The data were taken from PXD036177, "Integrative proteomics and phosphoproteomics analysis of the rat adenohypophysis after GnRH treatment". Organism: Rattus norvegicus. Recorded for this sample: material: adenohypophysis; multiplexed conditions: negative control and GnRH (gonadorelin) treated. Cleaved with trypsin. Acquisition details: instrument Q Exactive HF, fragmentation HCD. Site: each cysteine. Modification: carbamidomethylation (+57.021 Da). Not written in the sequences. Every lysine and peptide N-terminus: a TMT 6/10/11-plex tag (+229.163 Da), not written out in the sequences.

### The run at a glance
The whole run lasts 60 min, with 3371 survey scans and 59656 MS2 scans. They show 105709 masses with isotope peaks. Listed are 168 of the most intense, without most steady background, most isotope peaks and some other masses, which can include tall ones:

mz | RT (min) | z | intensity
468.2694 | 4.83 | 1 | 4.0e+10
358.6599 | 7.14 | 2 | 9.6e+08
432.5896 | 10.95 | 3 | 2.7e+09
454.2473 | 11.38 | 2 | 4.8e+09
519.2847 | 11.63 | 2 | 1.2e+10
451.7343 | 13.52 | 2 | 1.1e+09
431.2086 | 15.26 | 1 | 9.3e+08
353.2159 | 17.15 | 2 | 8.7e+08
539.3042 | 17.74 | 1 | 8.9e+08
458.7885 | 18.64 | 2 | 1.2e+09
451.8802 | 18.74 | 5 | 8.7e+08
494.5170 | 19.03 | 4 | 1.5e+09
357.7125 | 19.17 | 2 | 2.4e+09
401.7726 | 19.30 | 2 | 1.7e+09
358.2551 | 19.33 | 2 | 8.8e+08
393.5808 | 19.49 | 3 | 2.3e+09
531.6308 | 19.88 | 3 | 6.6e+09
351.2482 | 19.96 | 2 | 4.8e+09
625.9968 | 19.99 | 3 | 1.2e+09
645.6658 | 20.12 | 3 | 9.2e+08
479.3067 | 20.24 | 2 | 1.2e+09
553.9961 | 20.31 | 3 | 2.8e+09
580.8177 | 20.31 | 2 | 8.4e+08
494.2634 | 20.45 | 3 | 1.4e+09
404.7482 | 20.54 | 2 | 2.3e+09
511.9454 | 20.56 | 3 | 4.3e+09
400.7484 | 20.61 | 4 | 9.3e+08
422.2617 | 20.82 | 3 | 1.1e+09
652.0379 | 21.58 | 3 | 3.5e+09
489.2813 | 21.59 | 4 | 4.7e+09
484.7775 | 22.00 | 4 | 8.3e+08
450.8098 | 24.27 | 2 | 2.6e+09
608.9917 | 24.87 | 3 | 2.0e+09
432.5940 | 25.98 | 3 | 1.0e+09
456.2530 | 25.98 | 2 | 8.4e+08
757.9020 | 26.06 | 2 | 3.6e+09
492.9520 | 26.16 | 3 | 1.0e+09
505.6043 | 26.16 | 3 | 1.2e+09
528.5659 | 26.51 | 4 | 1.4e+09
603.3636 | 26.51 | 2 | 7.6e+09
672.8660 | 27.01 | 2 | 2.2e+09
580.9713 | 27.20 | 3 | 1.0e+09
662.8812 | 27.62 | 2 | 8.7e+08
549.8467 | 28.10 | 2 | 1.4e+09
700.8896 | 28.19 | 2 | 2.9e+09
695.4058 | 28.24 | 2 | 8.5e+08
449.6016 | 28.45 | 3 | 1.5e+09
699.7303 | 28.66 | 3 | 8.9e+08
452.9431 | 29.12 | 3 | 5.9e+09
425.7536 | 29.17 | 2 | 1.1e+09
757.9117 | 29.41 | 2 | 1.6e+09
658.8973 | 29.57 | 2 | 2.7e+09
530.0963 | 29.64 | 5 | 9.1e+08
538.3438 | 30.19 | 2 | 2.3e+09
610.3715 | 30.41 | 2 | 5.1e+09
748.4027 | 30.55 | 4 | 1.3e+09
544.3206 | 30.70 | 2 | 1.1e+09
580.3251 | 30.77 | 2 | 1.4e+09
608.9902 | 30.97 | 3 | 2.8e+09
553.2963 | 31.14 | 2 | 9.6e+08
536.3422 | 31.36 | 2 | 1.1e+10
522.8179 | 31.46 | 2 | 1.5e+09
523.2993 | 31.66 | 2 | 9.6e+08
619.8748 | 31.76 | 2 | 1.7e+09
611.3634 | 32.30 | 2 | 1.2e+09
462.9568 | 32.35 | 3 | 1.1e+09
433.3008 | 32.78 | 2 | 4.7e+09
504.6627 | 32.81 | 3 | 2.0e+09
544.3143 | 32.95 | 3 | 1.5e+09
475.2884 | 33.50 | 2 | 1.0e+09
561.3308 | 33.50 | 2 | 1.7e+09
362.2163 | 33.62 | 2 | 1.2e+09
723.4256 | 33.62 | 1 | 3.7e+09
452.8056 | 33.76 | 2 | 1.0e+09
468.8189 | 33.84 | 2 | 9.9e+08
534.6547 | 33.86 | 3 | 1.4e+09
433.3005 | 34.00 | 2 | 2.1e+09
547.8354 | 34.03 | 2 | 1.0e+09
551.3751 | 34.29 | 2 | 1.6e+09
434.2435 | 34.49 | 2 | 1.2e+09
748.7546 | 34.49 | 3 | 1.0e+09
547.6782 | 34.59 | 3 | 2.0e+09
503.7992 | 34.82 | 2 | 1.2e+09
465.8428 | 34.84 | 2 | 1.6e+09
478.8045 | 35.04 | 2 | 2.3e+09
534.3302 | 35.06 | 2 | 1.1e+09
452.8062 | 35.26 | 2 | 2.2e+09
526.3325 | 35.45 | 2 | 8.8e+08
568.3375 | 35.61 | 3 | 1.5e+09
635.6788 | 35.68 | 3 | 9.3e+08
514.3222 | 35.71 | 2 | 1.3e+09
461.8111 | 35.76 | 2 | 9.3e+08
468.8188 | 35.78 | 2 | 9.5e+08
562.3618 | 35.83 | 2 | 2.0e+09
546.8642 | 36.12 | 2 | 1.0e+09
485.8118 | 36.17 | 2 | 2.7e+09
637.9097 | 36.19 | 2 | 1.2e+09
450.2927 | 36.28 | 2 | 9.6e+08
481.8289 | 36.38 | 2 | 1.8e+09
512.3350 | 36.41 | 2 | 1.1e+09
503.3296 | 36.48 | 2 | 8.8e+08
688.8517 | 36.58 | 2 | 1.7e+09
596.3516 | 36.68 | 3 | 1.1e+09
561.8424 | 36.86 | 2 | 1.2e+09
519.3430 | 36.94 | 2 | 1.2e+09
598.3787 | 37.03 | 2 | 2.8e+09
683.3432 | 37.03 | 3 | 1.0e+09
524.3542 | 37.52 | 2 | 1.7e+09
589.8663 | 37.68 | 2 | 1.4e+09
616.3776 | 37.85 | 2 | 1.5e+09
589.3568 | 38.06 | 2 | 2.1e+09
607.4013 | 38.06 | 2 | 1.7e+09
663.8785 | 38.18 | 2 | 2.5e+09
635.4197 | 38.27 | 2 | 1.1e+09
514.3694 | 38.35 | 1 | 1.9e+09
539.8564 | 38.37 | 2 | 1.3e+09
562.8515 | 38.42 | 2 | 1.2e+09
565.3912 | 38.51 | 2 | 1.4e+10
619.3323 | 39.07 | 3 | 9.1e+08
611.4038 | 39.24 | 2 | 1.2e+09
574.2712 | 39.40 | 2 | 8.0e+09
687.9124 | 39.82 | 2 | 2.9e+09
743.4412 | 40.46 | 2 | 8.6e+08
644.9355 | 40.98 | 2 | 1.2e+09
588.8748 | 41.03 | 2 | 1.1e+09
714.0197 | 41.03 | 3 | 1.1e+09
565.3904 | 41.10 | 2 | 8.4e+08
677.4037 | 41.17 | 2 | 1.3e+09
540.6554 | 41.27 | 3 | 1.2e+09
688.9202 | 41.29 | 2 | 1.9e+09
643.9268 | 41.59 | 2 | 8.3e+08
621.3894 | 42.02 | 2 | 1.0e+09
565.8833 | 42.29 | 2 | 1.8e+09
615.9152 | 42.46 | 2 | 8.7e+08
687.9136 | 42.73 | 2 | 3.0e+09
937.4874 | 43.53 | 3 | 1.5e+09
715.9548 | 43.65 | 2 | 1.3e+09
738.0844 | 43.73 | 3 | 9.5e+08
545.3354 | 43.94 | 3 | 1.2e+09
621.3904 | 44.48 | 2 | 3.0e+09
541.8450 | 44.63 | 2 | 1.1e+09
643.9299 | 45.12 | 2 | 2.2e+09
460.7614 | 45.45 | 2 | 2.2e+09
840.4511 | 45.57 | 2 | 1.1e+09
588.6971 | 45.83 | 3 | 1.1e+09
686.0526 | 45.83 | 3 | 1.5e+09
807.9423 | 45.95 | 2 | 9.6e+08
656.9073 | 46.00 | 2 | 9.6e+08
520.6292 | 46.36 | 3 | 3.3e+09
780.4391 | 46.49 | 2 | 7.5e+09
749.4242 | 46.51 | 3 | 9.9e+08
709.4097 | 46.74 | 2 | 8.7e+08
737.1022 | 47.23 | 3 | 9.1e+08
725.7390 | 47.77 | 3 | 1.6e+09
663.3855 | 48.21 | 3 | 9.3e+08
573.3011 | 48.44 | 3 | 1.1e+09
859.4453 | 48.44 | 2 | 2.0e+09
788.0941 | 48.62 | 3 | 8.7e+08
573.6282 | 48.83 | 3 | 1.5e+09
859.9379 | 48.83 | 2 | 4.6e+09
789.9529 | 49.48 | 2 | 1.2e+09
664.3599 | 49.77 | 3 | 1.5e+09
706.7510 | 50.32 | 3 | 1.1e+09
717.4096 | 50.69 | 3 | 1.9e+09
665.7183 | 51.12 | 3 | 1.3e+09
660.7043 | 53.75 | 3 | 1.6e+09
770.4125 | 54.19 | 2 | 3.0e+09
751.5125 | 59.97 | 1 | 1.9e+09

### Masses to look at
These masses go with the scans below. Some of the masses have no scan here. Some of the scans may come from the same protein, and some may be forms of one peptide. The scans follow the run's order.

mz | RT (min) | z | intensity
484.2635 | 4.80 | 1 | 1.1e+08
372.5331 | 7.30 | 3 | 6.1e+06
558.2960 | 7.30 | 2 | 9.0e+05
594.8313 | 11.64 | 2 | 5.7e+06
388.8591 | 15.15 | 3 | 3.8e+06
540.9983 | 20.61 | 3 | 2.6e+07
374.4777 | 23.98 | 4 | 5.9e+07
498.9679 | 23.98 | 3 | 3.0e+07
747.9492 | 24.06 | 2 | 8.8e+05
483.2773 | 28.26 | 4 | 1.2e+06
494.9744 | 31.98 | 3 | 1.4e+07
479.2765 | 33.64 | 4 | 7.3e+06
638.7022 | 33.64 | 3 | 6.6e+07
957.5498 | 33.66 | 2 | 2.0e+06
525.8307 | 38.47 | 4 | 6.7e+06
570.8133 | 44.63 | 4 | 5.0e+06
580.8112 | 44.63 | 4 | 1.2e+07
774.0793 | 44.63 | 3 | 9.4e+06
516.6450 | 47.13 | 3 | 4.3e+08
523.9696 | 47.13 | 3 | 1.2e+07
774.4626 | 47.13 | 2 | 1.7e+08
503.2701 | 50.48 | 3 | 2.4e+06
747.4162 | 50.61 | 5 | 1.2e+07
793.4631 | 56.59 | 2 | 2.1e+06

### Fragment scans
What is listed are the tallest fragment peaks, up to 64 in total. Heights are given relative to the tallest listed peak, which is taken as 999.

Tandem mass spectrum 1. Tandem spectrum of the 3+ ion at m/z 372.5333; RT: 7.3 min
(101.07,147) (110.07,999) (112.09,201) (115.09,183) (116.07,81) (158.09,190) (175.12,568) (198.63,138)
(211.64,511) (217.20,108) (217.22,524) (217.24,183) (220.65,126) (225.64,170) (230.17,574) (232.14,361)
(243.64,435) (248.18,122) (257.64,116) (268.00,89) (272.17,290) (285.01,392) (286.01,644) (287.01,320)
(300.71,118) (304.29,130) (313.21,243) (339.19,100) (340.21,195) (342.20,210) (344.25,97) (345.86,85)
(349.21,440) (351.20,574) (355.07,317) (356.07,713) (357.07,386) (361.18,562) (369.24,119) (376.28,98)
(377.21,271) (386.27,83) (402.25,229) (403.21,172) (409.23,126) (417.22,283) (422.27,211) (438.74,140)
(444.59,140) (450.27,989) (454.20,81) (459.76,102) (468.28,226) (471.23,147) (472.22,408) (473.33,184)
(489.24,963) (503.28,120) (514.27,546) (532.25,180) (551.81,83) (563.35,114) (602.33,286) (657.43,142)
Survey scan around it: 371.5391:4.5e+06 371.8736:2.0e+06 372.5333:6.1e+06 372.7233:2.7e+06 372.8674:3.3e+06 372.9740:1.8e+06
Annotated peaks: 175.12 is y1, 232.14 is y2, 361.18 is y3, 489.24 is y4, 602.33 is y5, 377.21 is b1, 514.27 is b2, 257.64 is b2++, 471.23 is b6++, 158.09 is y1-NH3, 472.22 is y4-NH3, 450.27 is b2-CH4SO, 563.35 is b3-CH4SO, 349.21 is a1, 351.20 is prec-CH4SO+++, 101.07 is immonium Q, 110.07 is immonium H, 112.09 is immonium R-NH3, 230.17 is intact tag
Assignment: M(+15.99)HLQEGR (0.99)
From: Formin-binding protein 1-like (Fnbp1l, Q2HWF0)

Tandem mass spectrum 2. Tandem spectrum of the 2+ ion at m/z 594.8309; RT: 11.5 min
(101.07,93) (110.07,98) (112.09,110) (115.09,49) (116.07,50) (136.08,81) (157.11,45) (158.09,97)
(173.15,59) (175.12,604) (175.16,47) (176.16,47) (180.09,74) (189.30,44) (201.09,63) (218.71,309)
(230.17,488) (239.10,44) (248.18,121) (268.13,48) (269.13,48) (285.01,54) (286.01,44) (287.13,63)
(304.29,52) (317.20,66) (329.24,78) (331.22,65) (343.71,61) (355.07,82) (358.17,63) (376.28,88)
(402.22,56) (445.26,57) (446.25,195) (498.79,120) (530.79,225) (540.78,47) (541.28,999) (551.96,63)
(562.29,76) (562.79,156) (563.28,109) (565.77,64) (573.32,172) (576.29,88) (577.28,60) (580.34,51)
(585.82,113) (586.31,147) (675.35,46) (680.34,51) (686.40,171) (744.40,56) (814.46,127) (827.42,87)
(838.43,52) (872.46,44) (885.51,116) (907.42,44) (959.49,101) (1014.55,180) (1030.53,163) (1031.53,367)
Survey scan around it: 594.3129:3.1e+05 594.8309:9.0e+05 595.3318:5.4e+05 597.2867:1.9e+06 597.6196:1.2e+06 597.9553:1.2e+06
Annotated peaks: 175.12 is y1, 744.40 is y6, 872.46 is y7, 317.20 is b1, 445.26 is b2, 573.32 is b3, 686.40 is b4, 814.46 is b5, 885.51 is b6, 1014.55 is b7, 157.11 is y1-H2O, 158.09 is y1-NH3, 287.13 is y2-NH3, 358.17 is y3-NH3, 585.82 is prec-H2O++, 586.31 is prec-NH3++, 101.07 is immonium Q, 112.09 is immonium R-NH3, 230.17 is intact tag
Assignment: SQQLQAER (0.99)
From: a variant or close relative of Myosin-9 (Myh9, Q62812)

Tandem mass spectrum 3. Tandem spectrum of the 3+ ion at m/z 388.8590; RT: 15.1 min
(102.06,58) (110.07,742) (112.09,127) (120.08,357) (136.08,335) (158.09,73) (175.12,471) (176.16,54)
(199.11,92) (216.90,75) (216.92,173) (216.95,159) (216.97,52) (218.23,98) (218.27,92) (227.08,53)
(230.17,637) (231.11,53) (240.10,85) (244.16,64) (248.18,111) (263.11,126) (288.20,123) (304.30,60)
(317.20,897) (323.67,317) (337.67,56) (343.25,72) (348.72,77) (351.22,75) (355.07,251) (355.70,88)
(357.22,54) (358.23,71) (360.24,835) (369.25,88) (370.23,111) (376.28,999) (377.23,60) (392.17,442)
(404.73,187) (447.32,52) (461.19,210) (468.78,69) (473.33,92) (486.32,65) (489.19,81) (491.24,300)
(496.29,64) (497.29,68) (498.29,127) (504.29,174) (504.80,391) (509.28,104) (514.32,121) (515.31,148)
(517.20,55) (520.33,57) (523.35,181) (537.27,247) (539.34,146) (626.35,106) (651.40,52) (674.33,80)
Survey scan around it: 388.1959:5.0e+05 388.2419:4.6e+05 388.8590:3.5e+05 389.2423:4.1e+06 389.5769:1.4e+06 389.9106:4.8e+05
Annotated peaks: 175.12 is y1, 392.17 is y3, 491.24 is y4, 537.27 is b2, 674.33 is b3, 337.67 is b3++, 158.09 is y1-NH3, 110.07 is immonium H, 112.09 is immonium R-NH3, 120.08 is immonium F, 230.17 is intact tag
Assignment: FCHVCGR (0.98)
From: Histone-lysine N-methyltransferase (Kmt2a, F1M0L3)

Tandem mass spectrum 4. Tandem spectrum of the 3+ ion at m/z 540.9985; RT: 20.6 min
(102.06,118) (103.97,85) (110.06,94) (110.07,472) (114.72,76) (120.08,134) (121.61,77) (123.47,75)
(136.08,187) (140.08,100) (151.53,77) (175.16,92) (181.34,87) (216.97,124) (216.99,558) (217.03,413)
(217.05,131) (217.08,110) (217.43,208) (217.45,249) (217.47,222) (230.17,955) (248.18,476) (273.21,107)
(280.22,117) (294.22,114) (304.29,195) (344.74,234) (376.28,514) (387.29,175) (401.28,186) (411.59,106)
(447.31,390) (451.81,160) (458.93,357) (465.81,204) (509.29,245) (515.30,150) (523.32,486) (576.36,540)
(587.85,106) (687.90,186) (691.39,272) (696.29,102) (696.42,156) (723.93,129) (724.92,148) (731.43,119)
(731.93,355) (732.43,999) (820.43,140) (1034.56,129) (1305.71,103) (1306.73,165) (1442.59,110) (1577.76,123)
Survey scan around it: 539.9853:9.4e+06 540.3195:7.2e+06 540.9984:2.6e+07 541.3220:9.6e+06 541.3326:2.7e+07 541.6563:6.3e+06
Annotated peaks: 376.28 is y1, 447.31 is y2, 576.36 is y3, 691.39 is y4, 820.43 is y5, 1034.56 is y7, 294.22 is b1++, 344.74 is b2++, 401.28 is b3++, 465.81 is b4++, 523.32 is b5++, 587.85 is b6++, 102.06 is immonium E, 230.17 is intact tag
Assignment: KTLEDEAK (0.99)
From: Myosin-9 (Myh9, Q62812)

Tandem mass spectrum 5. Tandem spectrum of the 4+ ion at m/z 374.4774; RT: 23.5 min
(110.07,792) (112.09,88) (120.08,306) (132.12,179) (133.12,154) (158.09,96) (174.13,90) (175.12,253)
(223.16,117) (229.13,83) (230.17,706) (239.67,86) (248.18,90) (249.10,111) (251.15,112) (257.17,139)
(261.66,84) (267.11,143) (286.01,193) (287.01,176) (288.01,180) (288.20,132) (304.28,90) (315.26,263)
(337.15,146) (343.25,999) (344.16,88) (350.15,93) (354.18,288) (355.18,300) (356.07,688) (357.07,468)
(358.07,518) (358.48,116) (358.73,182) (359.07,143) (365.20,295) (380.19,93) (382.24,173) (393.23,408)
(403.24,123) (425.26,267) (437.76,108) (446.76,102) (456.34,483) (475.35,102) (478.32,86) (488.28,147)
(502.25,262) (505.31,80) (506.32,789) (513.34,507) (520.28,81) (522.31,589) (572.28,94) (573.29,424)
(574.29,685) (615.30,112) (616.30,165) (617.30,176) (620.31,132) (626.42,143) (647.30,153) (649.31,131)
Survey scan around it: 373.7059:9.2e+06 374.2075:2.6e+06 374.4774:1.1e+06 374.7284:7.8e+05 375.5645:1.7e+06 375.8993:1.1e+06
Annotated peaks: 513.34 is y2, 257.17 is y2++, 626.42 is y3, 382.24 is y4++, 446.76 is y5++, 520.28 is y6++, 343.25 is b1, 456.34 is b2, 437.76 is y5-H2O++, 488.28 is y6-CH4SO++, 315.26 is a1, 358.48 is prec-CH4SO++++, 380.19 is int. EHI, 110.07 is immonium H, 230.17 is intact tag, 358.73 is prec-CH4SO++++ isotope
Assignment: ILM(+15.99)EHIHK (0.99)
From: Large ribosomal subunit protein eL19 (Rpl19, P84100)

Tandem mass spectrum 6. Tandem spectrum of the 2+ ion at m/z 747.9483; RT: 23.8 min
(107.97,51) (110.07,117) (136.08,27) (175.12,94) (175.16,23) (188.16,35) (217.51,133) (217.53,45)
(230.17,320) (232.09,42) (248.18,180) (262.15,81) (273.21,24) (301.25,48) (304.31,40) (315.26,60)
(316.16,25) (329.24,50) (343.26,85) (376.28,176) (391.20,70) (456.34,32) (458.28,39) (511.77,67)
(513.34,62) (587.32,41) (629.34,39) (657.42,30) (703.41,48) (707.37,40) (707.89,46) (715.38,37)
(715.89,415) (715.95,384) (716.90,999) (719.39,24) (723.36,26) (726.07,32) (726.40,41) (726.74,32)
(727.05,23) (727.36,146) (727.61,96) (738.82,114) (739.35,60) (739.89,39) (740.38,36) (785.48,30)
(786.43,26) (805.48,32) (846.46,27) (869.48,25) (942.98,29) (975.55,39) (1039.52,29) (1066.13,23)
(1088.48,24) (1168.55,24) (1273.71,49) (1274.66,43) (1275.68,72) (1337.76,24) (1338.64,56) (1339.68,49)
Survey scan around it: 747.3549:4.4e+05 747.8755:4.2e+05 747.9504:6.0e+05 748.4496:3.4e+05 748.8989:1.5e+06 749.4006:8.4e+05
The same neutral mass as scan 5, at another charge and at about the same time. The peaks in common include that scan's b1, b2 and y2.
Annotated peaks: 376.28 is y1, 513.34 is y2, 343.26 is b1, 456.34 is b2, 869.48 is b5, 511.77 is y6-NH3++, 805.48 is b5-CH4SO, 315.26 is a1, 715.95 is prec-CH4SO++, 110.07 is immonium H, 230.17 is intact tag
Assignment: ILM(+15.99)EHIHK (0.90)
From: Large ribosomal subunit protein eL19 (Rpl19, P84100)

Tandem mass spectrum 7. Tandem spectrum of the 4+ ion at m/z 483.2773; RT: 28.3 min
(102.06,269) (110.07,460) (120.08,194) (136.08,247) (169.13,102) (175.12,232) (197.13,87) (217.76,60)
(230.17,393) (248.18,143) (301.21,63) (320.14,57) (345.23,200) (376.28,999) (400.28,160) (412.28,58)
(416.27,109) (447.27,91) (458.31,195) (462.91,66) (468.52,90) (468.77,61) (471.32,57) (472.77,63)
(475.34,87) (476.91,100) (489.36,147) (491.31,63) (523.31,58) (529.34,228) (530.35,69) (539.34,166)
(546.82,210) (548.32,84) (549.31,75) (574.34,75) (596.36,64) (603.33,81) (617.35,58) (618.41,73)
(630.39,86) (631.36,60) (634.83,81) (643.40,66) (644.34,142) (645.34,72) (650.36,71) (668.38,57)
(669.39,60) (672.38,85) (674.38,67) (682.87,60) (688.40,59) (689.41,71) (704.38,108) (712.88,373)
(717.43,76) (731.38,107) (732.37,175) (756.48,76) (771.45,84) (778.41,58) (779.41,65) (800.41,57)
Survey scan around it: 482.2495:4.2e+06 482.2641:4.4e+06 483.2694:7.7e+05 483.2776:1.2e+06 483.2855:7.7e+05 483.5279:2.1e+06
Annotated peaks: 376.28 is y1, 523.31 is y2, 644.34 is y9++, 471.32 is b2, 643.40 is b4, 756.48 is b5, 447.27 is b6++, 546.82 is b8++, 596.36 is b9++, 574.34 is y3-CH4SO, 778.41 is y12-NH3++, 110.07 is immonium H, 230.17 is intact tag
Assignment: QIATLHAQVTDM(+15.99)K (0.99)
From: Myosin-9 (Myh9, Q62812)

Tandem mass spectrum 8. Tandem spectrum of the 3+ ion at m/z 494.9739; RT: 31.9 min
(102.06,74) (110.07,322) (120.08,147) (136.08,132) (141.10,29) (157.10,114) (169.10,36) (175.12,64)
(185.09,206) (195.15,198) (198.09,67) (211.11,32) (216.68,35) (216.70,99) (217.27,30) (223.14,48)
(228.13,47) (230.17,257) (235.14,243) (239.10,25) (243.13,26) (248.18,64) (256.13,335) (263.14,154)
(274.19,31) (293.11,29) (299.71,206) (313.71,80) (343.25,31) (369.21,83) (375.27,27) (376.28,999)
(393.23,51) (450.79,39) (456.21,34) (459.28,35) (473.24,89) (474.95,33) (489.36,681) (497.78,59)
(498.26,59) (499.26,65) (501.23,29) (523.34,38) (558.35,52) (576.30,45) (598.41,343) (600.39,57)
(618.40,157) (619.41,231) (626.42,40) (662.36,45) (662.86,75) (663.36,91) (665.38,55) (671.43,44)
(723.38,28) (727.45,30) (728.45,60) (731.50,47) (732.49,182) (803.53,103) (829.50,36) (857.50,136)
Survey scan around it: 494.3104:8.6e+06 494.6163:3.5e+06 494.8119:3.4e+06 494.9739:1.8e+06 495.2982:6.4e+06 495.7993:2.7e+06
Annotated peaks: 376.28 is y1, 489.36 is y2, 626.42 is y3, 313.71 is y3++, 343.25 is b1, 600.39 is b4, 671.43 is b5, 728.45 is b6, 857.50 is b7, 497.78 is b8++, 829.50 is a7, 102.06 is immonium E, 110.07 is immonium H, 230.17 is intact tag
Assignment: LLSGAGEHLK (0.99)
From: Myosin-9 (Myh9, Q62812) (or a close relative)

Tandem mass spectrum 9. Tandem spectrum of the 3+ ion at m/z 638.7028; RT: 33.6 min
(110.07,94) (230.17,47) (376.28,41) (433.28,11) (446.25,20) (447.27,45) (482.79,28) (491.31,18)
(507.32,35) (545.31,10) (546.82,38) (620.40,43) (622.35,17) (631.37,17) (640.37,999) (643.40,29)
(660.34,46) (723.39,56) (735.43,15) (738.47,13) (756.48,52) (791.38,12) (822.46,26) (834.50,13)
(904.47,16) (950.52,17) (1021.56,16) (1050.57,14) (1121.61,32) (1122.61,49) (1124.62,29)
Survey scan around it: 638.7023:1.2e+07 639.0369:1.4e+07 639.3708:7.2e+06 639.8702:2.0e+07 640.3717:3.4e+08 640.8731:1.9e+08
Compared with scan 7, this peptide measures about 15.99 Da lighter. Recurring here: that scan's b4, b5, b6++, b8++ and y1. Shifted by that mass: that scan's y2 to 507.32.
Annotated peaks: 376.28 is y1, 507.32 is y2, 622.35 is y3, 723.39 is y4, 822.46 is y5, 950.52 is y6, 1021.56 is y7, 643.40 is b4, 756.48 is b5, 447.27 is b6++, 482.79 is b7++, 546.82 is b8++, 738.47 is b5-H2O, 110.07 is immonium H, 230.17 is intact tag
Assignment: QIATLHAQVTDMK (0.99)
From: Myosin-9 (Myh9, Q62812)

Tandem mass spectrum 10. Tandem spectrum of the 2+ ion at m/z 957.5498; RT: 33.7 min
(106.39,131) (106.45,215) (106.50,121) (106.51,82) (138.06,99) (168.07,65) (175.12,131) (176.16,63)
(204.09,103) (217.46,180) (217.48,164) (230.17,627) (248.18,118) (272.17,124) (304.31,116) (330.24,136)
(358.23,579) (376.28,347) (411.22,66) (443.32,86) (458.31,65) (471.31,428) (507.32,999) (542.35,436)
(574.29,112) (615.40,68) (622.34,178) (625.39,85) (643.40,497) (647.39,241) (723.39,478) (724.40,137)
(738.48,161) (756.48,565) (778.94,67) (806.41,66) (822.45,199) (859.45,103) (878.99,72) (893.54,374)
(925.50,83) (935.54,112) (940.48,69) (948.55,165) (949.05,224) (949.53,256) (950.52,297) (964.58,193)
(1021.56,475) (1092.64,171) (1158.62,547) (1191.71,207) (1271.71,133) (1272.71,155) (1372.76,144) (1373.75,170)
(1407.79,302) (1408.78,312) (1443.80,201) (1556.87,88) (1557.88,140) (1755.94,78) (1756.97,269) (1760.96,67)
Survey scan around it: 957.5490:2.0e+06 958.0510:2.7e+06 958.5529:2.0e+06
The same neutral mass as scan 9, in a different charge state and at about the same time. The peaks in common include scan 9's b5, y1, y2, y3, y4, y5, y6 and y7.
Annotated peaks: 376.28 is y1, 507.32 is y2, 622.34 is y3, 723.39 is y4, 822.45 is y5, 950.52 is y6, 1021.56 is y7, 1158.62 is y8, 1271.71 is y9, 1372.76 is y10, 1443.80 is y11, 1556.87 is y12, 778.94 is y12++, 358.23 is b1, 471.31 is b2, 542.35 is b3, 643.40 is b4, 756.48 is b5, 893.54 is b6, 964.58 is b7, 1092.64 is b8, 1191.71 is b9, 1407.79 is b11, 625.39 is b4-H2O, 738.48 is b5-H2O, 330.24 is a1, 443.32 is a2, 615.40 is a4, 948.55 is prec-H2O++, 230.17 is intact tag, 949.05 is prec-H2O++ isotope, 1272.71 is y9 isotope, 1373.75 is y10 isotope, 1557.88 is y12 isotope
Assignment: QIATLHAQVTDMK (0.99)
From: Myosin-9 (Myh9, Q62812)

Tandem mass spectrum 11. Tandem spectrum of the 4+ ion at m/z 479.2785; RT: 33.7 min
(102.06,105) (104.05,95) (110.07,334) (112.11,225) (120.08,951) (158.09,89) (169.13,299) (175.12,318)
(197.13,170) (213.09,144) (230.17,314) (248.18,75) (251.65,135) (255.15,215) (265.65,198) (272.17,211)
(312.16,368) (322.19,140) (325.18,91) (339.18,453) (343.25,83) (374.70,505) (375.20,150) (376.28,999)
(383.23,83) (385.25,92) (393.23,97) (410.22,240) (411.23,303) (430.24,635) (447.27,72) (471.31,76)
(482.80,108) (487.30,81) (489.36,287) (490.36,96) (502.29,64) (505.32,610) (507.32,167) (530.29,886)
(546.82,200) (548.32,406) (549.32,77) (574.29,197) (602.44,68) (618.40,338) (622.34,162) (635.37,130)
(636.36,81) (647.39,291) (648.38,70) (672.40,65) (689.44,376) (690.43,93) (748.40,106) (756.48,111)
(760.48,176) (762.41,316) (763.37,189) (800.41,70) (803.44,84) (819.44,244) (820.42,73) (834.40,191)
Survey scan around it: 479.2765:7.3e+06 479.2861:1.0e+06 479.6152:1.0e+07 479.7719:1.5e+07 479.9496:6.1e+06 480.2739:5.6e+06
Same neutral mass as scan 10, at another charge and at about the same time. Recurring here: that scan's b2, b5, y1, y2 and y3.
Annotated peaks: 376.28 is y1, 507.32 is y2, 622.34 is y3, 636.36 is y9++, 471.31 is b2, 756.48 is b5, 447.27 is b6++, 482.80 is b7++, 546.82 is b8++, 104.05 is immonium M, 110.07 is immonium H, 230.17 is intact tag
Assignment: QIATLHAQVTDMK (0.98)
From: Myosin-9 (Myh9, Q62812)
Probably co-isolated: YHFAALEK (3+), giving 505.32 is y2, 530.29 is b2, 618.40 is y3, 689.44 is y4, 748.40 is b4, 760.48 is y5, 819.44 is b5

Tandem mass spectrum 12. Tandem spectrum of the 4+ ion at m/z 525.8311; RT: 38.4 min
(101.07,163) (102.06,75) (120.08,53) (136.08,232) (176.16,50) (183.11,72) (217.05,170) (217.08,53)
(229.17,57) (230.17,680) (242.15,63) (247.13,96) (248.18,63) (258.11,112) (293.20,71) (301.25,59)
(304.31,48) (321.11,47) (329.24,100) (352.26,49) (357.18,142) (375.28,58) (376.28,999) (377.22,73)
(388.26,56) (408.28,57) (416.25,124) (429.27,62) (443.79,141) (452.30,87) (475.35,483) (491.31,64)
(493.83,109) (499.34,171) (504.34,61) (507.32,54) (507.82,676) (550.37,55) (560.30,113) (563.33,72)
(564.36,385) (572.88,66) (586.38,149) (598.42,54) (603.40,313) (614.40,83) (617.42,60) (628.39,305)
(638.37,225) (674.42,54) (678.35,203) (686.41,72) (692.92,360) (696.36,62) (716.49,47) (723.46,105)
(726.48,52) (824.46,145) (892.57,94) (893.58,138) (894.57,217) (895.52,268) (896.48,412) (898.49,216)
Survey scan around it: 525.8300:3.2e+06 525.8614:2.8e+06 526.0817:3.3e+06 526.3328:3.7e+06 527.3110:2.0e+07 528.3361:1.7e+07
Annotated peaks: 376.28 is y1, 475.35 is y2, 603.40 is y3, 716.49 is y4, 408.28 is b3++, 443.79 is b4++, 507.82 is b5++, 564.36 is b6++, 628.39 is b7++, 692.92 is b8++, 586.38 is y3-NH3, 101.07 is immonium Q, 102.06 is immonium E, 230.17 is intact tag
Assignment: KVEAQLQELQVK (0.99)
From: Myosin-9 (Myh9, Q62812)

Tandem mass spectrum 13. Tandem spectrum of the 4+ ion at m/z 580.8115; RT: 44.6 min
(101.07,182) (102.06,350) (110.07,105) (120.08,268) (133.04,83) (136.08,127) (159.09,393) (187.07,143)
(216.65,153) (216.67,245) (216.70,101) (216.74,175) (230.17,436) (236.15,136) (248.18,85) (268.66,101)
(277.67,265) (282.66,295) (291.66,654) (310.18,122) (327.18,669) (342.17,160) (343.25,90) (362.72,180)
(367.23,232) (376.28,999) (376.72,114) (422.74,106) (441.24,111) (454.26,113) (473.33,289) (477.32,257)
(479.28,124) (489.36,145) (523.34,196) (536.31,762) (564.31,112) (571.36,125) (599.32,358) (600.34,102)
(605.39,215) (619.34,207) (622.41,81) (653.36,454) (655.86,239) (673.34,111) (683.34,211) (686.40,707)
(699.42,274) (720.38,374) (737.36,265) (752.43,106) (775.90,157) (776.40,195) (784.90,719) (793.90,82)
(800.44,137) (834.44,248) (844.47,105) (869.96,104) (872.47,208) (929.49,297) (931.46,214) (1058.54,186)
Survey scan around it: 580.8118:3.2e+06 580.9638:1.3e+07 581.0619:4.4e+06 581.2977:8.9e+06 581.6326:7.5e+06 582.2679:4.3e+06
Annotated peaks: 376.28 is y1, 477.32 is y2, 605.39 is y3, 599.32 is y8++, 655.86 is y9++, 720.38 is y10++, 784.90 is y11++, 834.44 is y12++, 869.96 is y13++, 367.23 is b1, 454.26 is b2, 291.66 is b3++, 653.36 is b4, 327.18 is b4++, 752.43 is b5, 376.72 is b5++, 441.24 is b6++, 673.34 is b10++, 737.36 is b11++, 793.90 is b12++, 479.28 is y6-H2O++, 775.90 is y11-H2O++, 564.31 is b3-H2O, 282.66 is b3-H2O++, 101.07 is immonium Q, 102.06 is immonium E, 110.07 is immonium H, 230.17 is intact tag, 776.40 is y11-H2O++ isotope
Assignment: HSQAVEELAEQLEQTK plus a sodium ion in place of a proton (+21.982 Da), site not determined (0.90)
From: Myosin-9 (Myh9, Q62812)

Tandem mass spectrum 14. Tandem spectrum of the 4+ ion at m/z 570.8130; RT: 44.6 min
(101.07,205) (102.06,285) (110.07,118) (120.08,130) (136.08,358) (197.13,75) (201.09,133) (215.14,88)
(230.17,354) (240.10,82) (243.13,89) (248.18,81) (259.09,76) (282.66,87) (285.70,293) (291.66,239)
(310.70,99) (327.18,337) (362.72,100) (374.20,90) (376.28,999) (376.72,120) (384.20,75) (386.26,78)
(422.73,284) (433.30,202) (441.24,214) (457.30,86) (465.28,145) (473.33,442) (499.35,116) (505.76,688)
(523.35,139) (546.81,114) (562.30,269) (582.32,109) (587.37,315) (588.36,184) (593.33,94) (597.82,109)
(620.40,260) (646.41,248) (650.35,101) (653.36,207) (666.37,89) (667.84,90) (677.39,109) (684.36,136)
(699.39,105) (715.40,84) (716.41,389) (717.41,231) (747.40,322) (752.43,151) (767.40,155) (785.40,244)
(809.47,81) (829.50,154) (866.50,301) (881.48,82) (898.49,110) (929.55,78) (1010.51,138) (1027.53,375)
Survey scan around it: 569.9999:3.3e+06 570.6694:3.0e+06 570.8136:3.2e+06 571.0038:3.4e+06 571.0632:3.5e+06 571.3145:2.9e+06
Compared with scan 13, this peptide measures about 39.99 Da lighter. Recurring here: that scan's b3++, b4, b4++, b5, b5++, b6++ and y1.
Annotated peaks: 376.28 is y1, 587.37 is y3, 716.41 is y4, 829.50 is y5, 582.32 is b3, 291.66 is b3++, 653.36 is b4, 327.18 is b4++, 752.43 is b5, 376.72 is b5++, 881.48 is b6, 441.24 is b6++, 1010.51 is b7, 505.76 is b7++, 562.30 is b8++, 597.82 is b9++, 699.39 is y4-NH3, 282.66 is b3-H2O++, 101.07 is immonium Q, 102.06 is immonium E, 110.07 is immonium H, 230.17 is intact tag
Assignment: HSQAVEELAEQLEQT(-18.01)K (0.55); HSQAVEELAEQLE(-18.01)QTK (0.35)
The peaks do not settle the modification site.
From: Myosin-9 (Myh9, Q62812)

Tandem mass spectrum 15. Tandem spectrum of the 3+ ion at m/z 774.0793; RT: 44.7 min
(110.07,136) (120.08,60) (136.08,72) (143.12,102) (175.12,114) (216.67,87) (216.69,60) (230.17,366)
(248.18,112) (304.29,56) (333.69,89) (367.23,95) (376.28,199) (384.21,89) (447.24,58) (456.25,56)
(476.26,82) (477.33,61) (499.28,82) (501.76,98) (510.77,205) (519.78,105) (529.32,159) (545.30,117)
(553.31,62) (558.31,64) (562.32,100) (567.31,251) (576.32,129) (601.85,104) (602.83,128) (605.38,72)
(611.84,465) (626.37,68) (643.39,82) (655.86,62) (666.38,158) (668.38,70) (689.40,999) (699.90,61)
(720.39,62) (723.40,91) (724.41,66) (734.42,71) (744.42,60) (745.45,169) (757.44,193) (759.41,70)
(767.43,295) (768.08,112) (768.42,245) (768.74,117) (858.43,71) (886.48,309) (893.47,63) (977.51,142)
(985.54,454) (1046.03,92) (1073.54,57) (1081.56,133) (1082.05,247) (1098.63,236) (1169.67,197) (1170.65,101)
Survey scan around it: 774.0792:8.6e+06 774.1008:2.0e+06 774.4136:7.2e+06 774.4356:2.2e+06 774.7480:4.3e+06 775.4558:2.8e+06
Annotated peaks: 376.28 is y1, 477.33 is y2, 605.38 is y3, 655.86 is y9++, 720.39 is y10++, 977.51 is y15++, 367.23 is b1, 858.43 is b13++, 768.08 is prec-H2O+++, 110.07 is immonium H, 230.17 is intact tag, 768.42 is prec-H2O+++ isotope
Assignment: HSQAVEELAEQLEQTK, carrying a sodium ion in place of a proton (+21.982 Da) at an undetermined site (0.40)
From: Myosin-9 (Myh9, Q62812), if the peptide is right

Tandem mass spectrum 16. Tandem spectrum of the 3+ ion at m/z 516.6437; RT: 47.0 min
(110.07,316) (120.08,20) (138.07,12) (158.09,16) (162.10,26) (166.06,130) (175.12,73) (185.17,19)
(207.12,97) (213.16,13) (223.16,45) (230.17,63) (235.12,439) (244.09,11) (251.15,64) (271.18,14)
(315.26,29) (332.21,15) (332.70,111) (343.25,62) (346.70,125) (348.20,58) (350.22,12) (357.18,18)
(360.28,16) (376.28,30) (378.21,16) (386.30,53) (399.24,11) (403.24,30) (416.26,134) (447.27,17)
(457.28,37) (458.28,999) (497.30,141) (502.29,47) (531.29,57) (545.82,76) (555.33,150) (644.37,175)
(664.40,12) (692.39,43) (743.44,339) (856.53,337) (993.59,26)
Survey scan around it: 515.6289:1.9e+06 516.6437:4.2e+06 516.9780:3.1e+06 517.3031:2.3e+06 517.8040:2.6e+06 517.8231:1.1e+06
Annotated peaks: 175.12 is y1, 416.26 is y3, 531.29 is y4, 644.37 is y5, 743.44 is y6, 856.53 is y7, 993.59 is y8, 497.30 is y8++, 545.82 is y9++, 343.25 is b1, 458.28 is b2, 555.33 is b3, 692.39 is b4, 346.70 is b4++, 403.24 is b5++, 158.09 is y1-NH3, 271.18 is y2-NH3, 399.24 is y3-NH3, 315.26 is a1, 664.40 is a4, 185.17 is int. LV-CO, 207.12 is int. PH-CO, 213.16 is int. LV, 223.16 is int. HL-CO, 235.12 is int. PH, 244.09 is int. DQ, 251.15 is int. HL, 348.20 is int. PHL, 350.22 is int. HLV, 357.18 is int. LDQ, 447.27 is int. PHLV, 110.07 is immonium H, 230.17 is intact tag
Assignment: LDPHLVLDQLR (0.99)
From: Myosin-9 (Myh9, Q62812) (or a close relative)

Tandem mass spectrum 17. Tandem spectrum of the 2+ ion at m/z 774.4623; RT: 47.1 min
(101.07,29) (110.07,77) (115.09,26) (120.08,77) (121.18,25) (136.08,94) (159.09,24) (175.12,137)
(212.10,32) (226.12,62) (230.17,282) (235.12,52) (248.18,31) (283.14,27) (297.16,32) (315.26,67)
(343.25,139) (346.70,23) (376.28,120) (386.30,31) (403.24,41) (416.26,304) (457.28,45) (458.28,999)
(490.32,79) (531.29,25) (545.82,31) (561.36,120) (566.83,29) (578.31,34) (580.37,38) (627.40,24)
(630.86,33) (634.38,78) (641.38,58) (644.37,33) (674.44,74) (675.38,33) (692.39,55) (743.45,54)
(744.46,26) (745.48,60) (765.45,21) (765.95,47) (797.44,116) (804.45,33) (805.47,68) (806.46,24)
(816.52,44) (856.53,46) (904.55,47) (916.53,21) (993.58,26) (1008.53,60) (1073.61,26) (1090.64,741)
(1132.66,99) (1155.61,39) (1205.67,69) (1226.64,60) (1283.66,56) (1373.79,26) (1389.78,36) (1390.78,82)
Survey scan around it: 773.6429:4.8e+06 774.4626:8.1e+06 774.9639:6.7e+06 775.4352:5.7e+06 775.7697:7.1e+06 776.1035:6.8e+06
The same neutral mass as scan 16, at another charge and at about the same time. Recurring here: scan 16's y1, y3, y4, y5, y6, y7, y8 and y9++.
Annotated peaks: 175.12 is y1, 416.26 is y3, 531.29 is y4, 644.37 is y5, 743.45 is y6, 856.53 is y7, 993.58 is y8, 1090.64 is y9, 545.82 is y9++, 1205.67 is y10, 343.25 is b1, 458.28 is b2, 692.39 is b4, 805.47 is b5, 403.24 is b5++, 904.55 is b6, 1132.66 is b8, 566.83 is b8++, 630.86 is b9++, 1373.79 is b10, 1073.61 is y9-NH3, 315.26 is a1, 765.45 is prec-H2O++, 765.95 is prec-NH3++, 235.12 is int. PH, 101.07 is immonium Q, 110.07 is immonium H, 230.17 is intact tag
Assignment: LDPHLVLDQLR (0.99)
From: Myosin-9 (Myh9, Q62812) (or a close relative)

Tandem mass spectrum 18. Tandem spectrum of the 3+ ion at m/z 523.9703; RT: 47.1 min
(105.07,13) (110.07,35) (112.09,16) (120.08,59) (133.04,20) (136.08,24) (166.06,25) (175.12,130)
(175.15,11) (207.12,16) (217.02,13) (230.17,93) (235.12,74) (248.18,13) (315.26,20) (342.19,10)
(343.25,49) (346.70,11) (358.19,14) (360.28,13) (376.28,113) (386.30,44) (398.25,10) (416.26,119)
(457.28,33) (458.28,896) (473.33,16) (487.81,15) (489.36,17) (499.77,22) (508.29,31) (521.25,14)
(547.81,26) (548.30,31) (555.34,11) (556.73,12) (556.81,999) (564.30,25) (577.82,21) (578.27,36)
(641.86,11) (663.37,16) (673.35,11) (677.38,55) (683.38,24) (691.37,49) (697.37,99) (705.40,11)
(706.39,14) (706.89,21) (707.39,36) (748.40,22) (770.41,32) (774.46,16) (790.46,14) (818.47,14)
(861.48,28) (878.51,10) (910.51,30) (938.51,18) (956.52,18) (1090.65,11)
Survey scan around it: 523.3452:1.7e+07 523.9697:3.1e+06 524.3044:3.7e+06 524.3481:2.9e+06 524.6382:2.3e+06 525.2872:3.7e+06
Against scan 17, the neutral mass is about 21.98 Da heavier. The peaks in common include that scan's b1, b2, y1 and y3. Moved by the same mass, divided by the ion's charge: scan 17's b8++ to 577.82, b9++ to 641.86, y7 to 878.51, y9++ to 556.81.
Annotated peaks: 175.12 is y1, 416.26 is y3, 878.51 is y7, 508.29 is y8++, 556.81 is y9++, 343.25 is b1, 458.28 is b2, 555.34 is b3, 346.70 is b4++, 577.82 is b8++, 641.86 is b9++, 398.25 is y3-H2O, 748.40 is y6-NH3, 861.48 is y7-NH3, 499.77 is y8-NH3++, 547.81 is y9-H2O++, 548.30 is y9-NH3++, 315.26 is a1, 207.12 is int. PH-CO, 235.12 is int. PH, 697.37 is int. PHLVLD(+21.98), 110.07 is immonium H, 112.09 is immonium R-NH3, 230.17 is intact tag
Assignment: LDPHLVLDQLR and a sodium ion in place of a proton (+21.982 Da), position not fixed by the fragments (0.90)
From: Myosin-9 (Myh9, Q62812) (or a close relative)

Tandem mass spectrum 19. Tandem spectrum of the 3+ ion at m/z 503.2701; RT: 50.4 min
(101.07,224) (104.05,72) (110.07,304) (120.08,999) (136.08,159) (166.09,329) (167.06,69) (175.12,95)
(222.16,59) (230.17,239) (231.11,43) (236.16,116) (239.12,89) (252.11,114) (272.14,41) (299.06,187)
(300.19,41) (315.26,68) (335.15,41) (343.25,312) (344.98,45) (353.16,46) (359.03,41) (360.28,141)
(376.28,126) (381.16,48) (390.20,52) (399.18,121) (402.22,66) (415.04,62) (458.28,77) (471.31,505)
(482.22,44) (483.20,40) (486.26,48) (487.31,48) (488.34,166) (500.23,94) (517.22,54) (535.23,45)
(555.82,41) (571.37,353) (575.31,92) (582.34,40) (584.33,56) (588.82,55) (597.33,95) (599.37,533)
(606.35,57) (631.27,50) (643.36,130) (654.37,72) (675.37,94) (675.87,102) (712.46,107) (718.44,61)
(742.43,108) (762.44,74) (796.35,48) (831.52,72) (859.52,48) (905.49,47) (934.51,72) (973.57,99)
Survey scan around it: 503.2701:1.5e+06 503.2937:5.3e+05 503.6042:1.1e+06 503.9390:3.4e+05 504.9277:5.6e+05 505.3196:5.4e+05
Annotated peaks: 166.09 is y1, 535.23 is y4, 796.35 is y6, 343.25 is b1, 471.31 is b2, 599.37 is b3, 712.46 is b4, 859.52 is b5, 973.57 is b6, 555.82 is b7++, 606.35 is b8++, 517.22 is y4-H2O, 631.27 is y5-H2O, 582.34 is b3-NH3, 597.33 is b8-H2O++, 315.26 is a1, 239.12 is int. HT, 252.11 is int. NH, 335.15 is int. NHT-H2O, 353.16 is int. NHT, 399.18 is int. FNH, 500.23 is int. FNHT, 101.07 is immonium Q, 104.05 is immonium M, 110.07 is immonium H, 120.08 is immonium F, 230.17 is intact tag
Assignment: LQQLFNHTMF (0.99)
From: Myosin-9 (Myh9, Q62812) (or a close relative)

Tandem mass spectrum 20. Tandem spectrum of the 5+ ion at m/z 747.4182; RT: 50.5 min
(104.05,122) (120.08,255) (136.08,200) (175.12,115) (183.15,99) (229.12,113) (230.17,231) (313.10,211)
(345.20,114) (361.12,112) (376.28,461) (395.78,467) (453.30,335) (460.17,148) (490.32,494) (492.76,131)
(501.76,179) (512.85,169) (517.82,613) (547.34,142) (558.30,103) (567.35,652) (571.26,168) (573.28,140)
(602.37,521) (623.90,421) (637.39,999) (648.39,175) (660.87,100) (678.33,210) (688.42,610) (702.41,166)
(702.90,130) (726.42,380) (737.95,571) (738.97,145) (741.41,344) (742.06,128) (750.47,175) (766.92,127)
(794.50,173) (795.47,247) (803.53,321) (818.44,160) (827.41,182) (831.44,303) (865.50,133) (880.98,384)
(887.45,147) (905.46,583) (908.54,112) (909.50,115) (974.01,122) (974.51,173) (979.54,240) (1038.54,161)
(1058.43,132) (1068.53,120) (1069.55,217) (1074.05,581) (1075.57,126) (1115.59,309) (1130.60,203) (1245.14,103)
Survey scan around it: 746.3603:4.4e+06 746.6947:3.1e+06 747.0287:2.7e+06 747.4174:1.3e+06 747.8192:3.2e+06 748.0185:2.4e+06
Annotated peaks: 376.28 is y1, 395.78 is y3++, 345.20 is b1, 678.33 is b4, 702.41 is b9++, 766.92 is b10++, 831.44 is b11++, 880.98 is b12++, 909.50 is b13++, 974.01 is b14++, 1038.54 is b15++, 1074.05 is b16++, 1130.60 is b17++, 120.08 is immonium F, 230.17 is intact tag, 974.51 is b14++ isotope
Assignment: N(+0.98)GFEPASLKEEVGEEAIVELVENGKK (0.99)
From: Myosin-9 (Myh9, Q62812)

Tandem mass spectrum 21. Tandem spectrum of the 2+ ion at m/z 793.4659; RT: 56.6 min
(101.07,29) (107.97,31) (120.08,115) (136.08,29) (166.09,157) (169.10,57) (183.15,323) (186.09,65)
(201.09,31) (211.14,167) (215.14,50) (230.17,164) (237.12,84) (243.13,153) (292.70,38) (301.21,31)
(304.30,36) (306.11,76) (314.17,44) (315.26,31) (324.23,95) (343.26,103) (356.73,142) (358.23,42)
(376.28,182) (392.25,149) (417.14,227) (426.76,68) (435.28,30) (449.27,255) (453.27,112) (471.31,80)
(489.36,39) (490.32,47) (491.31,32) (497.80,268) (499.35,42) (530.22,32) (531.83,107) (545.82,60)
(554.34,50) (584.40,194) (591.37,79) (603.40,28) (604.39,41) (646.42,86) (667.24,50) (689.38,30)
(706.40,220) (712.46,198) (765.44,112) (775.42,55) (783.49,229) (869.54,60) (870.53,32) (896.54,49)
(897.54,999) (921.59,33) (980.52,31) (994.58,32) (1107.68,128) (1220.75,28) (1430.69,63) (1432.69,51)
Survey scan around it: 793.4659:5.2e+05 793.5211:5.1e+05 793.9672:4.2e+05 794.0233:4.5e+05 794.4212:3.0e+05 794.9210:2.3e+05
Annotated peaks: 166.09 is y1, 237.12 is y2, 689.38 is y6, 358.23 is b1, 471.31 is b2, 584.40 is b3, 712.46 is b4, 783.49 is b5, 897.54 is b6, 994.58 is b7, 1107.68 is b8, 1220.75 is b9, 869.54 is a6, 314.17 is int. LEA, 324.23 is int. PIL, 453.27 is int. PILE, 101.07 is immonium Q, 120.08 is immonium F, 230.17 is intact tag
Assignment: QLLQANPILEAF (0.90); QIIQANPLLEAF (0.10)
The I/L forms fit the peaks equally well.
From: Myosin-9 (Myh9, Q62812) (or a close relative)

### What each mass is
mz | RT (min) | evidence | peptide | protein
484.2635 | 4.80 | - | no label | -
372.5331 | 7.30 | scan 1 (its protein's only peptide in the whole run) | M(+15.99)HLQEGR | Fnbp1l (rests on one peptide)
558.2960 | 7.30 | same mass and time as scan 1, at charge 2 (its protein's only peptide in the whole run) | M(+15.99)HLQEGR | Fnbp1l (rests on one peptide)
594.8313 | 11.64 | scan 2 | SQQLQAER | a variant or close relative of Myh9
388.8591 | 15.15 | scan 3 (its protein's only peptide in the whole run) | FCHVCGR | Kmt2a (rests on one peptide)
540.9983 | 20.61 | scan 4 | KTLEDEAK | Myh9
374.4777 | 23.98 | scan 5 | ILM(+15.99)EHIHK | Rpl19
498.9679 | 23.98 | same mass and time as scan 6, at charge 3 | ILM(+15.99)EHIHK | Rpl19
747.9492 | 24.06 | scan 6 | ILM(+15.99)EHIHK | Rpl19
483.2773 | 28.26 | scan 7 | QIATLHAQVTDM(+15.99)K | Myh9
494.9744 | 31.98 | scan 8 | LLSGAGEHLK | Myh9 (or a close relative)
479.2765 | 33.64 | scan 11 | QIATLHAQVTDMK | Myh9
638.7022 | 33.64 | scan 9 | QIATLHAQVTDMK | Myh9
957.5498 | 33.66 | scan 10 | QIATLHAQVTDMK | Myh9
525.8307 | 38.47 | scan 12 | KVEAQLQELQVK | Myh9
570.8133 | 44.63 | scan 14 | HSQAVEELAEQLEQT(-18.01)K (site uncertain) | Myh9
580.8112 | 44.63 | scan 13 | HSQAVEELAEQLEQTK and a sodium ion in place of a proton (+21.982 Da), position not fixed by the fragments | Myh9
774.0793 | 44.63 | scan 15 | HSQAVEELAEQLEQTK + a sodium ion in place of a proton (+21.982 Da) (site open) (only a guess) | Myh9, if the peptide is right
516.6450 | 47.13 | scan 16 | LDPHLVLDQLR | Myh9 (or a close relative)
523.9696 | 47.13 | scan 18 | LDPHLVLDQLR + a sodium ion in place of a proton (+21.982 Da) (site open) | Myh9 (or a close relative)
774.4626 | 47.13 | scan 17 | LDPHLVLDQLR | Myh9 (or a close relative)
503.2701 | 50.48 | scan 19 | LQQLFNHTMF | Myh9 (or a close relative)
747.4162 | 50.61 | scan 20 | N(+0.98)GFEPASLKEEVGEEAIVELVENGKK | Myh9
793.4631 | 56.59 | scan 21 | QLLQANPILEAF | Myh9 (or a close relative)

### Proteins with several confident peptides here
- Scans 2, 4, 7, 8, 9, 10, 11, 12, 13, 14, 16, 17, 18, 19, 20 and 21: 10 peptides of Myosin-9 (Myh9, Q62812) or of its close relatives. Scan 15 may belong here too.